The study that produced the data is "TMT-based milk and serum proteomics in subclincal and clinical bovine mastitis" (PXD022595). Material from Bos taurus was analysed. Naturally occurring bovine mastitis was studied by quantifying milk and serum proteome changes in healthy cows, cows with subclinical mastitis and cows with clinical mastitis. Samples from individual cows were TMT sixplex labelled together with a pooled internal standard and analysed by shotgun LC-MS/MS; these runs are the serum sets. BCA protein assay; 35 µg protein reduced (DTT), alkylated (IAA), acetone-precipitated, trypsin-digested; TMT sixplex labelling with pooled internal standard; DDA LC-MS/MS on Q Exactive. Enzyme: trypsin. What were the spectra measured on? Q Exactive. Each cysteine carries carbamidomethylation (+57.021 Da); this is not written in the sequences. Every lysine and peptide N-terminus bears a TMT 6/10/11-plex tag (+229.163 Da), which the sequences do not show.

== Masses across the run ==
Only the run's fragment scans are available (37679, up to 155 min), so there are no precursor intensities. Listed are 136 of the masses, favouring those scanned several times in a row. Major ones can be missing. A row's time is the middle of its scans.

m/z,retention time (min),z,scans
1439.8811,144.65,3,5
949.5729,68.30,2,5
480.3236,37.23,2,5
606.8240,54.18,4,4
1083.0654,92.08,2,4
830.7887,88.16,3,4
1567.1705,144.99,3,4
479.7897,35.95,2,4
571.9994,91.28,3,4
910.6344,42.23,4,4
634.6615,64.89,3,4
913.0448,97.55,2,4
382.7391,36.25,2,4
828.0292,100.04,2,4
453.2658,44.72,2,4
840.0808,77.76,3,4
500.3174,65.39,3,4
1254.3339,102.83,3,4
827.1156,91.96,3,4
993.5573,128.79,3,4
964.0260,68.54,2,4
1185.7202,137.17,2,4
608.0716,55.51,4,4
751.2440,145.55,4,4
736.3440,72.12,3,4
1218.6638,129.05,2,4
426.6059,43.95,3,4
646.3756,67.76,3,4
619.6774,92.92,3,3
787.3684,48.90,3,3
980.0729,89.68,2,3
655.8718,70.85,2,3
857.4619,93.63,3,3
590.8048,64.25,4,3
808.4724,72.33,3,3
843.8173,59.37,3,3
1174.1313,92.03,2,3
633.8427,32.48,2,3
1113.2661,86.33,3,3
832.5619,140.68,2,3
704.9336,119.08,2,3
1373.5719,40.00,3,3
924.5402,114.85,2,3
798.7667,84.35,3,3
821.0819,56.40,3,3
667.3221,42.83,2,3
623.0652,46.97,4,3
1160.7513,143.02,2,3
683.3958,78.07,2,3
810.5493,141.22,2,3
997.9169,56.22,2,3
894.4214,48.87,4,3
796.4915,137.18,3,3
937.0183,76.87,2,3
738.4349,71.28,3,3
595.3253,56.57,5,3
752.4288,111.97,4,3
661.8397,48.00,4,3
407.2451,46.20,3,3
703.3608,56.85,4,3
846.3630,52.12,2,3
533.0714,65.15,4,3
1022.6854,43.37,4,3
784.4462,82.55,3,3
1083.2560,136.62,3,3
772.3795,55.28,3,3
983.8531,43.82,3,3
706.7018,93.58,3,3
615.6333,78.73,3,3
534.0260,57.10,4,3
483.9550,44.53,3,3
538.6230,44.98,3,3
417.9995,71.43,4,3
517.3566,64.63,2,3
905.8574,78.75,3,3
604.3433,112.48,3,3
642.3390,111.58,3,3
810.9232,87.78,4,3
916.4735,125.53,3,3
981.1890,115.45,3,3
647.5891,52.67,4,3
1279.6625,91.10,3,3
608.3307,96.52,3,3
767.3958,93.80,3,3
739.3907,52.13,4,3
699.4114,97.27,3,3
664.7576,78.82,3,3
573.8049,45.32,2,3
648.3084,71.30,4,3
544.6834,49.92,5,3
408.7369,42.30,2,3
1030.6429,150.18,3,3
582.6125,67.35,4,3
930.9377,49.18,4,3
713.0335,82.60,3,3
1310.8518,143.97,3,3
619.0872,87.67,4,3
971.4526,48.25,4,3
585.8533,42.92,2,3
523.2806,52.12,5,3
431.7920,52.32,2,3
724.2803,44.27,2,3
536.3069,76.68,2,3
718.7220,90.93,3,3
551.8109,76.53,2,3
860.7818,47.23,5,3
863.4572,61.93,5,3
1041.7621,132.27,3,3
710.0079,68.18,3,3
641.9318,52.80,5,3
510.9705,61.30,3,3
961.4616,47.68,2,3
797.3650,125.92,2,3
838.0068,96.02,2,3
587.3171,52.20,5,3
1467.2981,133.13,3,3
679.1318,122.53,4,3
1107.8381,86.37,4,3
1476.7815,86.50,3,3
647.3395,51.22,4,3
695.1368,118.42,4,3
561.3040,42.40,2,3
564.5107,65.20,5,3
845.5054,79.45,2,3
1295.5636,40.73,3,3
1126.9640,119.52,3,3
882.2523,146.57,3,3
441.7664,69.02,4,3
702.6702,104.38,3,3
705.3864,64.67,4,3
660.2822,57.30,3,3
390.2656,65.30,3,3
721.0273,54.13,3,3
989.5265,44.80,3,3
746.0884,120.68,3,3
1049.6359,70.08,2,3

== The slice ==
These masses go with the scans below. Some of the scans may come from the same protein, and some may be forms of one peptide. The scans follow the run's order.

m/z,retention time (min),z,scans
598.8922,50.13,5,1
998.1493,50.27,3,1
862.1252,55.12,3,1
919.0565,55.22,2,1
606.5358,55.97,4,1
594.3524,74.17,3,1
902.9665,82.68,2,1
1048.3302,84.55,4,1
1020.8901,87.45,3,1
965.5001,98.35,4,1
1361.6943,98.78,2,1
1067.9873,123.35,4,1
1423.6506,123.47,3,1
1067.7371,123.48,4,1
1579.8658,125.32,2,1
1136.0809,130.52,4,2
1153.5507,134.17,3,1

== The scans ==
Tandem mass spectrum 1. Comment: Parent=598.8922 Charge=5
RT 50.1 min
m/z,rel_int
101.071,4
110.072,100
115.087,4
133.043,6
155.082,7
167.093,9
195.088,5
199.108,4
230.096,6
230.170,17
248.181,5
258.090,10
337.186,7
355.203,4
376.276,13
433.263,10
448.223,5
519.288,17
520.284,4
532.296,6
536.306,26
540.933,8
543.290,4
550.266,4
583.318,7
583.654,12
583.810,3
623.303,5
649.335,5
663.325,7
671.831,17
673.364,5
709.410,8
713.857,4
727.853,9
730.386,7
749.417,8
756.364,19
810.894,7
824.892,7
Peaks accounted for:
101.071 → imm. Q
110.072 → imm. H
133.043 → imm. C(cam)
167.093 → internal GH-CO
195.088 → internal GH
230.096 → internal PC-CO
230.170 → whole tag
258.090 → internal PC
337.186 → y3++
376.276 → y1
433.263 → b3++
448.223 → y9+++
519.288 → b5++
536.306 → y2
543.290 → y7++
550.266 → b10+++
583.318 → b6++
623.303 → y8++
663.325 → b7++
671.831 → y9++
673.364 → y3
727.853 → b8++
730.386 → y4
756.364 → b9++
824.892 → b10++
Leading candidate: YKDGDQCEGHPCLNQGHCK, probability 0.99

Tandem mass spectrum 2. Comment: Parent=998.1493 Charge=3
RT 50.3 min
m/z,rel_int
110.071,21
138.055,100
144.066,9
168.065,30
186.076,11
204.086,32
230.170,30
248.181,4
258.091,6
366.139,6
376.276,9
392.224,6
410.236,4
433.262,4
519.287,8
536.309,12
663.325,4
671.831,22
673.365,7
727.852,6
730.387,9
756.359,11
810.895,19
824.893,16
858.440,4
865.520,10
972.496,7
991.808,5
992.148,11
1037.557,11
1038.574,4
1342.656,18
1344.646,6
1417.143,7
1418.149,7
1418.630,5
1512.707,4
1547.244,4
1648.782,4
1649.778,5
Peaks accounted for:
110.071 → imm. H
230.170 → whole tag
376.276 → y1
433.262 → b3++
519.287 → b5++
536.309 → y2
663.325 → b7++
671.831 → y9++
673.365 → y3
727.852 → b8++
730.387 → y4
756.359 → b9++
824.893 → b10++
858.440 → y5
865.520 → b3
972.496 → y6
991.808 → p-NH3+++
992.148 → p-NH3+++ isotope
1037.557 → b5
1342.656 → y9
1648.782 → b10
1649.778 → b10 isotope
Leading candidate: YKDGDQCEGHPCLNQGHCK at M+2, probability 0.99

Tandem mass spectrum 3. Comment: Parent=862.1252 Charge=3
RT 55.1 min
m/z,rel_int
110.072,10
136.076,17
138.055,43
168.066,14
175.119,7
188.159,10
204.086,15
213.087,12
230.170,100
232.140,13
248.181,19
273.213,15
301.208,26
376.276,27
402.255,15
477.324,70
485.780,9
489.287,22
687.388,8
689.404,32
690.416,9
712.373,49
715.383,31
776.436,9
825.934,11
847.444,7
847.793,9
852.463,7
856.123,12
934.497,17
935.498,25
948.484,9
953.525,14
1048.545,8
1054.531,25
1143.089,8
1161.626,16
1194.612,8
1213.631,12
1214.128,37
Peaks accounted for:
213.087 → internal PD
230.170 → whole tag
273.213 → a1
301.208 → b1
376.276 → y1
402.255 → b2
477.324 → y2
485.780 → b7++
489.287 → b3
687.388 → a5
689.404 → y4
712.373 → b12++
715.383 → b5
776.436 → y5
825.934 → b14++
856.123 → p-H2O+++
934.497 → y7
935.498 → y16++
948.484 → b17++
953.525 → b7-NH3
1048.545 → y18++
1054.531 → b19++
1161.626 → y9
Leading candidate: ATSPEVRPGSPDVQASSPDTK, probability 0.99

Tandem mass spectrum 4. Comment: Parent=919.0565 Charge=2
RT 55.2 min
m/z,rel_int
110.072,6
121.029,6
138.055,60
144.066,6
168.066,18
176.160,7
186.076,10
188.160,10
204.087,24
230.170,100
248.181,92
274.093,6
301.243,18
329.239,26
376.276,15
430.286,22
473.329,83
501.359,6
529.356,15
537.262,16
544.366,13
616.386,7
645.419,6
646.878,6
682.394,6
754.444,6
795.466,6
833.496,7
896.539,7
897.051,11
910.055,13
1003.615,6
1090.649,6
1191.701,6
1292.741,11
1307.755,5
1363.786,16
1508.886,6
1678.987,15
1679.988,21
Peaks accounted for:
230.170 → whole tag
301.243 → a1
329.239 → b1
376.276 → y1
430.286 → b2
473.329 → y2
544.366 → internal KSV
682.394 → b9++
754.444 → y10++
1090.649 → b6
1363.786 → b9
Leading candidate: VTSSEKSVSPK at M+1, probability 0.99

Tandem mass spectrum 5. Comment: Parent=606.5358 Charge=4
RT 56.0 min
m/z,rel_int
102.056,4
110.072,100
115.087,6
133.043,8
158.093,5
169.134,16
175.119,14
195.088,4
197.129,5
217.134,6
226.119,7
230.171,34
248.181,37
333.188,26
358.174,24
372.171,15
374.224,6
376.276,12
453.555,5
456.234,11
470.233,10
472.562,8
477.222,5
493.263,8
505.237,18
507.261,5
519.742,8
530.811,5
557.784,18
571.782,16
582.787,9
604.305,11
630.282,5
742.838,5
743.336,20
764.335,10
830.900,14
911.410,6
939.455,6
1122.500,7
Peaks accounted for:
110.072 → imm. H
133.043 → imm. C(cam)
158.093 → y1-NH3
169.134 → internal PV-CO
175.119 → y1
195.088 → internal HG
197.129 → internal PV
226.119 → internal PQ
230.171 → whole tag
333.188 → y3
372.171 → b4++
453.555 → b10+++
470.233 → b6++
472.562 → b11+++
477.222 → internal PQHGG
505.237 → y5
582.787 → b8++
604.305 → y6
630.282 → y12++
742.838 → y14++
743.336 → b4
764.335 → y7
911.410 → y8
939.455 → b6
1122.500 → y11
Leading candidate: TCDHPVPQHGGPFCVGDGTR, probability 0.99

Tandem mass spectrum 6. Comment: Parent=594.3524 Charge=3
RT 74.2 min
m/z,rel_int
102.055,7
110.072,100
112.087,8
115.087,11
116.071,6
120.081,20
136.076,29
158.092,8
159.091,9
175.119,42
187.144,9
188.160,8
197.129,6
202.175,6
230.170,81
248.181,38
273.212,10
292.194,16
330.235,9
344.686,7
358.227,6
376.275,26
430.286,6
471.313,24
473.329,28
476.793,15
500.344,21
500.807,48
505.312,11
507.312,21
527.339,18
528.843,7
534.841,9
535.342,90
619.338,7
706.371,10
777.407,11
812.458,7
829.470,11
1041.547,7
Peaks accounted for:
110.072 → imm. H
112.087 → imm. R-NH3
136.076 → imm. Y
158.092 → y1-NH3
175.119 → y1
230.170 → whole tag
273.212 → a1
330.235 → a2
358.227 → b2
471.313 → b3
476.793 → b7++
829.470 → y7
1041.547 → y9
Leading candidate: AGLLRPDYALLGHR, probability 0.90

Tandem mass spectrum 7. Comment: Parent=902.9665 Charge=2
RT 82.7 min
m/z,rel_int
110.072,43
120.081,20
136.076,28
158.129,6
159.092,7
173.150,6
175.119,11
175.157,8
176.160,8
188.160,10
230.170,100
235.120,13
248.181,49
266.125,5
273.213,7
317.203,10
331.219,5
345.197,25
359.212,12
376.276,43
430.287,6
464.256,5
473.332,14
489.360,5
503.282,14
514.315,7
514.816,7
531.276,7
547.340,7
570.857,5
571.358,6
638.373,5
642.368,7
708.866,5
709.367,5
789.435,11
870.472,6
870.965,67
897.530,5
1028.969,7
Peaks accounted for:
120.081 → imm. F
159.092 → imm. W
230.170 → whole tag
317.203 → a1
345.197 → b1
376.276 → y1
489.360 → y2
503.282 → a2
531.276 → b2
870.965 → p-CH4SO++
897.530 → y6
Leading candidate: DWM[+15.9949]TESFSSLK, probability 0.99

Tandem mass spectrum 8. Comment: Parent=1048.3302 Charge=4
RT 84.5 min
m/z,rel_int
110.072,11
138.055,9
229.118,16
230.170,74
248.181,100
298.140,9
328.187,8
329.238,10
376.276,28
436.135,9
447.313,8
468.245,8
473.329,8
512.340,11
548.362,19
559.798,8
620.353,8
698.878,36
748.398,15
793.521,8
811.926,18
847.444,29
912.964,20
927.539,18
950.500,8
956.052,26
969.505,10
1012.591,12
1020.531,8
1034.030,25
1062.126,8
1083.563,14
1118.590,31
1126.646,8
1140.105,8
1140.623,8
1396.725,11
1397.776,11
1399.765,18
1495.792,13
Peaks accounted for:
110.072 → imm. H
230.170 → whole tag
298.140 → internal AEP
376.276 → y1
447.313 → y2
512.340 → internal GPK
548.362 → y3
559.798 → y9++
927.539 → y14++
950.500 → y7
956.052 → y15++
1012.591 → y16++
1062.126 → y17++
1118.590 → y9
1126.646 → y18++
1399.765 → y12
Leading candidate: ARVHVSEEGAEPEAMLEVLGPKPALPAGTEDTAK at M+3, probability 0.90

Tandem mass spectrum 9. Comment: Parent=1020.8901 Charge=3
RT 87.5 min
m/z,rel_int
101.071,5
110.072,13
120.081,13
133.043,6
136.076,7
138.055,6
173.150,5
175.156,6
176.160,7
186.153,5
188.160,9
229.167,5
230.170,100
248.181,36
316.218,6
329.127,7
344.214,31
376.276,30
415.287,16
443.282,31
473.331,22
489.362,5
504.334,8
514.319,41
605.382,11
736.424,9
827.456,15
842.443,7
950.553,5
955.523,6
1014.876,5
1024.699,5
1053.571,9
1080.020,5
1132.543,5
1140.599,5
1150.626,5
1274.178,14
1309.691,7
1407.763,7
Peaks accounted for:
101.071 → imm. Q
133.043 → imm. C(cam)
230.170 → whole tag
316.218 → a1
329.127 → internal PAC
344.214 → b1
376.276 → y1
415.287 → a2
443.282 → b2
504.334 → y2
514.319 → b3
605.382 → y3
736.424 → y4
827.456 → b11++
842.443 → b6
950.553 → y6
955.523 → b7
1014.876 → p-H2O+++
1053.571 → y14++
1150.626 → y8
1274.178 → y18++
1309.691 → y19++
1407.763 → y10
Leading candidate: NVAPACLPEKDWAEATLMTQK, probability 0.99

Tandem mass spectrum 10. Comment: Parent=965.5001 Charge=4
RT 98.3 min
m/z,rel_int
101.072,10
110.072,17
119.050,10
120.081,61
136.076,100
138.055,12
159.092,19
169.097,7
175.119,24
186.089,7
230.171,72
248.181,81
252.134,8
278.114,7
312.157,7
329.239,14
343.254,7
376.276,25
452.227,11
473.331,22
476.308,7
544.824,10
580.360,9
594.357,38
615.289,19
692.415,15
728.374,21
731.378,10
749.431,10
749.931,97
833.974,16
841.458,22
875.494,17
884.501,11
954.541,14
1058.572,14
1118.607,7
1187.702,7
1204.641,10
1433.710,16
Peaks accounted for:
101.072 → imm. Q
120.081 → imm. F
136.076 → imm. Y
169.097 → internal PA
175.119 → y1
186.089 → internal GQ
230.171 → whole tag
278.114 → internal YN
312.157 → internal PVD
343.254 → b1
452.227 → y3
544.824 → b6++
594.357 → b7++
615.289 → y4
692.415 → b9++
728.374 → y5
731.378 → b5
749.931 → b10++
833.974 → b12++
841.458 → y6
875.494 → b13-H2O++
884.501 → b13++
954.541 → y7
1058.572 → b16++
1187.702 → b7
1204.641 → y9
1433.710 → y12
Leading candidate: IEGSDKVPVDPATYGQFYGGDSYIILYNYR, probability 0.99

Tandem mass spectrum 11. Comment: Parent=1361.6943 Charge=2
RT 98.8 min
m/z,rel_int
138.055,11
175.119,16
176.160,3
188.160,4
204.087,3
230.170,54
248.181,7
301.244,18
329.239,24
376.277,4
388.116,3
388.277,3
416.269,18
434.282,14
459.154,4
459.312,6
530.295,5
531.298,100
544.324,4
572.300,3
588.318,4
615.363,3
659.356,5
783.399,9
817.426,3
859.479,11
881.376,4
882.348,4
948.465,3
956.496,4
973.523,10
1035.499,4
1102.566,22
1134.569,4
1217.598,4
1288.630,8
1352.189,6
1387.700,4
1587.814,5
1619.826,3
Peaks accounted for:
175.119 → y1
230.170 → whole tag
301.244 → a1
329.239 → b1
388.277 → a2
416.269 → b2
531.298 → b3
544.324 → y5
588.318 → b4
615.363 → y6
659.356 → b5
817.426 → b7
859.479 → y8
948.465 → b8
956.496 → y9-NH3
973.523 → y9
1035.499 → b9
1102.566 → y10
1134.569 → b10
1217.598 → y11
1288.630 → y12
1352.189 → p-H2O++
1387.700 → y13
1587.814 → y15
1619.826 → b15
Leading candidate: VSN[+0.9840]GAGTMSVSLVADENPFAQGALR at M+1, probability 0.90

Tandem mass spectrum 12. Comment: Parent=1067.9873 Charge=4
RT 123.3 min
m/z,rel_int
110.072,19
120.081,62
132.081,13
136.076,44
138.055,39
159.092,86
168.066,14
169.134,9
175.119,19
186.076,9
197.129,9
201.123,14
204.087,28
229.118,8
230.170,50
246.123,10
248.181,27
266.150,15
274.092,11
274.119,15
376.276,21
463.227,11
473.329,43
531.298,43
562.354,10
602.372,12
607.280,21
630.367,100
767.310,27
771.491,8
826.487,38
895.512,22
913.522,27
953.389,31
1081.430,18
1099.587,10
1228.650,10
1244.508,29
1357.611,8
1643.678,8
Peaks accounted for:
120.081 → imm. F
136.076 → imm. Y
159.092 → imm. W
169.134 → internal VP-CO
175.119 → y1
197.129 → internal VP
201.123 → internal EV-CO
229.118 → internal EV
230.170 → whole tag
246.123 → internal SW-CO
274.119 → internal SW
463.227 → y4
531.298 → b3
602.372 → a4
607.280 → y6
630.367 → b4
767.310 → y7
826.487 → b6
895.512 → b7-H2O
913.522 → b7
953.389 → y8
1099.587 → b8
1228.650 → b9
1244.508 → y10
1357.611 → y11
1643.678 → y14
Leading candidate: ATEVPVSWESFNN[+0.9840]GDCFILDLGNDIYQWCGSSSNR at M+1, probability 0.65; else ATEVPVSWESFN[+0.9840]NGDCFILDLGNDIYQWCGSSSNR at M+1, probability 0.15; else ATEVPVSWESFNNGDCFILDLGNDIYQWCGSSSNR at M+2, probability 0.10
A deamidated peptide is hard to tell from a heavier isotope of the unmodified one.

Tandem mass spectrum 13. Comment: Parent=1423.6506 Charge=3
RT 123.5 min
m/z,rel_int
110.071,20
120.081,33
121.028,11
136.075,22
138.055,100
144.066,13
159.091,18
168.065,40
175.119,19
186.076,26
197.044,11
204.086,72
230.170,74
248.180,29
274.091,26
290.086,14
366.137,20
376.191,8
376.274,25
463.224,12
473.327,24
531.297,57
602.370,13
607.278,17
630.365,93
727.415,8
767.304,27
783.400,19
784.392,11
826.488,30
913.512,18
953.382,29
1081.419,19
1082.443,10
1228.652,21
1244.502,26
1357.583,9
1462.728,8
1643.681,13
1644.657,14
Peaks accounted for:
120.081 → imm. F
136.075 → imm. Y
159.091 → imm. W
175.119 → y1
230.170 → whole tag
376.191 → y3
463.224 → y4
531.297 → b3
602.370 → a4
607.278 → y6
630.365 → b4
727.415 → b5
767.304 → y7
826.488 → b6
913.512 → b7
953.382 → y8
1228.652 → b9
1244.502 → y10
1357.583 → y11
1462.728 → b11
1643.681 → y14
Leading candidate: ATEVPVSWESFNNGDCFILDLGNDIYQWCGSSSNR at M+2, probability 0.45; else ATEVPVSWESFNN[+0.9840]GDCFILDLGNDIYQWCGSSSNR at M+1, probability 0.35; else ATEVPVSWESFN[+0.9840]NGDCFILDLGNDIYQWCGSSSNR at M+1, probability 0.05
A deamidated peptide is hard to tell from a heavier isotope of the unmodified one.

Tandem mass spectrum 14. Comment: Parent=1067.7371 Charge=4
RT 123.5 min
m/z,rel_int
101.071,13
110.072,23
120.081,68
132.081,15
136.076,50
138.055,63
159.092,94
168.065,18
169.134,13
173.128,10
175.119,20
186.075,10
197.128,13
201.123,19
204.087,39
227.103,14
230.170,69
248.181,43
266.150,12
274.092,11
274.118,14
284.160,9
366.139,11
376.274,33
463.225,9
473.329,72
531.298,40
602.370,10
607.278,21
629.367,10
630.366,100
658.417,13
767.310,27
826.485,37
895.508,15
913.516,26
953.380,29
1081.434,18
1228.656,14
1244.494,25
Peaks accounted for:
101.071 → imm. Q
120.081 → imm. F
136.076 → imm. Y
159.092 → imm. W
169.134 → internal VP-CO
175.119 → y1
197.128 → internal VP
230.170 → whole tag
266.150 → internal PVS-H2O
274.118 → internal SW
284.160 → internal PVS
463.225 → y4
531.298 → b3
602.370 → a4
607.278 → y6
630.366 → b4
767.310 → y7
826.485 → b6
895.508 → b7-H2O
913.516 → b7
953.380 → y8
1081.434 → y9
1228.656 → b9
1244.494 → y10
Leading candidate: ATEVPVSWESFNN[+0.9840]GDCFILDLGNDIYQWCGSSSNR, probability 0.55; else ATEVPVSWESFNNGDCFILDLGNDIYQWCGSSSNR at M+1, probability 0.15; else ATEVPVSWESFN[+0.9840]NGDCFILDLGNDIYQWCGSSSNR, probability 0.10; else ATEVPVSWESFNNGDCFILDLGN[+0.9840]DIYQWCGSSSNR, probability 0.10
A deamidated peptide is hard to tell from a heavier isotope of the unmodified one.

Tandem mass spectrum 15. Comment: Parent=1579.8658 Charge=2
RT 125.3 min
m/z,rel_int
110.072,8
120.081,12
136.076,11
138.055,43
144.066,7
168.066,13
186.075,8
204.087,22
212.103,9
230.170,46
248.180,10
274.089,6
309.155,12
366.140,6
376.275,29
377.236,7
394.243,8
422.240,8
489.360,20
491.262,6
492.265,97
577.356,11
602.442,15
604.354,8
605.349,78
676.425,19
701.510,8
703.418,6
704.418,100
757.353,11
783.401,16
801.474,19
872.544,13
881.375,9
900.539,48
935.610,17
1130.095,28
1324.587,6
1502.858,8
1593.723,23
Peaks accounted for:
120.081 → imm. F
136.076 → imm. Y
212.103 → internal PN
230.170 → whole tag
309.155 → internal PPN
376.275 → y1
377.236 → b1
422.240 → internal PPNL
489.360 → y2
492.265 → b2
577.356 → a3
602.442 → y3
605.349 → b3
676.425 → a4
701.510 → y4
704.418 → b4
801.474 → b5
872.544 → a6
900.539 → b6
935.610 → y6
1130.095 → y18++
1502.858 → y11
Leading candidate: FDLVPVPPNLYGDFFTGDAYVILK, probability 0.99

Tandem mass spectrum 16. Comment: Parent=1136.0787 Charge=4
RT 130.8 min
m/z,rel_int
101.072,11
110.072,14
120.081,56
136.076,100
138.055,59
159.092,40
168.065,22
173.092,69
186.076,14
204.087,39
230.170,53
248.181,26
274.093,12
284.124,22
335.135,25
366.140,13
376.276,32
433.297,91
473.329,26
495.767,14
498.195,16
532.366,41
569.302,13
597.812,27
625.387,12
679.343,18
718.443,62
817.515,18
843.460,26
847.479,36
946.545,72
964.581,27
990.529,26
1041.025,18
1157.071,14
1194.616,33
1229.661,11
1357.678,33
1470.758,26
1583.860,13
Peaks accounted for:
101.072 → imm. Q
120.081 → imm. F
159.092 → imm. W
230.170 → whole tag
284.124 → internal PGE
376.276 → y1
433.297 → y2
532.366 → y3
817.515 → y5
847.479 → b5
946.545 → b6
964.581 → y6
1229.661 → b9
Leading candidate: FVIEEVPGELM[+15.9949]QEDLATDDVMLLDTWDQVFVWVGK, probability 0.55; else FVIEEVPGELMQEDLATDDVM[+15.9949]LLDTWDQVFVWVGK, probability 0.35
Too few site-determining ions to place the modification firmly.

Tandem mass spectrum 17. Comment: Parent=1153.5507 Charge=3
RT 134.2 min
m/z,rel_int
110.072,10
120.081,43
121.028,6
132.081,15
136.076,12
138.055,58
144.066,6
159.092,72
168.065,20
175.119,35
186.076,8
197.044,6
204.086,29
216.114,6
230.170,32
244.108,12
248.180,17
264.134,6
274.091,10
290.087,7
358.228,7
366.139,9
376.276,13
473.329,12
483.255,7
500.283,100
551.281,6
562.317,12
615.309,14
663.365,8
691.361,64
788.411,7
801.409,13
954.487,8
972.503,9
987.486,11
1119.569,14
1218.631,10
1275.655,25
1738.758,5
Peaks accounted for:
120.081 → imm. F
136.076 → imm. Y
159.092 → imm. W
175.119 → y1
216.114 → internal GW-CO
230.170 → whole tag
244.108 → internal GW
358.228 → b1
483.255 → y4-NH3
500.283 → y4
562.317 → b3
615.309 → y5
663.365 → a4
691.361 → b4
788.411 → b5
801.409 → y7
954.487 → b7-H2O
972.503 → b7
987.486 → y8
1119.569 → b8
1218.631 → b9
1275.655 → b10
Leading candidate: QGFEPPSFVGWFLGWDDNYWSVDPLDR, probability 0.99

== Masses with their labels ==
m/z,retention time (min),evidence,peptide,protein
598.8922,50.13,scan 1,YKDGDQCEGHPCLNQGHCK,F10
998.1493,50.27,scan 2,YKDGDQCEGHPCLNQGHCK at M+2,F10
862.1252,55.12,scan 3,ATSPEVRPGSPDVQASSPDTK,PGLYRP2
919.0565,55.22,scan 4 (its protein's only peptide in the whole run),VTSSEKSVSPK at M+1,ITSN2 (rests on one peptide)
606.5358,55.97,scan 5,TCDHPVPQHGGPFCVGDGTR,CFP
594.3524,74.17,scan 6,AGLLRPDYALLGHR,PGLYRP2
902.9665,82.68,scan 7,DWM[+15.9949]TESFSSLK,APOC3
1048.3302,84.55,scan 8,ARVHVSEEGAEPEAMLEVLGPKPALPAGTEDTAK at M+3,GSN
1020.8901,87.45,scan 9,NVAPACLPEKDWAEATLMTQK,F10
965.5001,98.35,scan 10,IEGSDKVPVDPATYGQFYGGDSYIILYNYR,GSN
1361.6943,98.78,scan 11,VSN[+0.9840]GAGTMSVSLVADENPFAQGALR at M+1,GSN
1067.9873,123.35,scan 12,ATEVPVSWESFNN[+0.9840]GDCFILDLGNDIYQWCGSSSNR at M+1 (uncertain),GSN
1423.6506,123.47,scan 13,ATEVPVSWESFNNGDCFILDLGNDIYQWCGSSSNR at M+2 (uncertain),GSN
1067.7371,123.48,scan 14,ATEVPVSWESFNN[+0.9840]GDCFILDLGNDIYQWCGSSSNR (uncertain),GSN
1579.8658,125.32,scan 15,FDLVPVPPNLYGDFFTGDAYVILK,GSN
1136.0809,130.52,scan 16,FVIEEVPGELM[+15.9949]QEDLATDDVMLLDTWDQVFVWVGK (site uncertain),GSN
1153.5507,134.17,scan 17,QGFEPPSFVGWFLGWDDNYWSVDPLDR,GSN

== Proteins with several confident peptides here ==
- Scans 1, 2 and 9: 2 peptides of Coagulation factor X (F10, P00743). These scans cover residues 84-102 and 336-356 of its 492 residues.
- Scans 3 and 6: 2 peptides of Peptidoglycan recognition protein 1 (PGLYRP2, E1BH94). These scans cover residues 203-223 and 525-538 of its 591 residues.
- Scans 8, 10, 11, 12, 13, 14, 15, 16 and 17: 7 peptides of Gelsolin (GSN, Q3SX14). These scans cover residues 25-48, 149-183, 205-238, 252-276, 401-430, 628-662 and 698-724 of its 731 residues.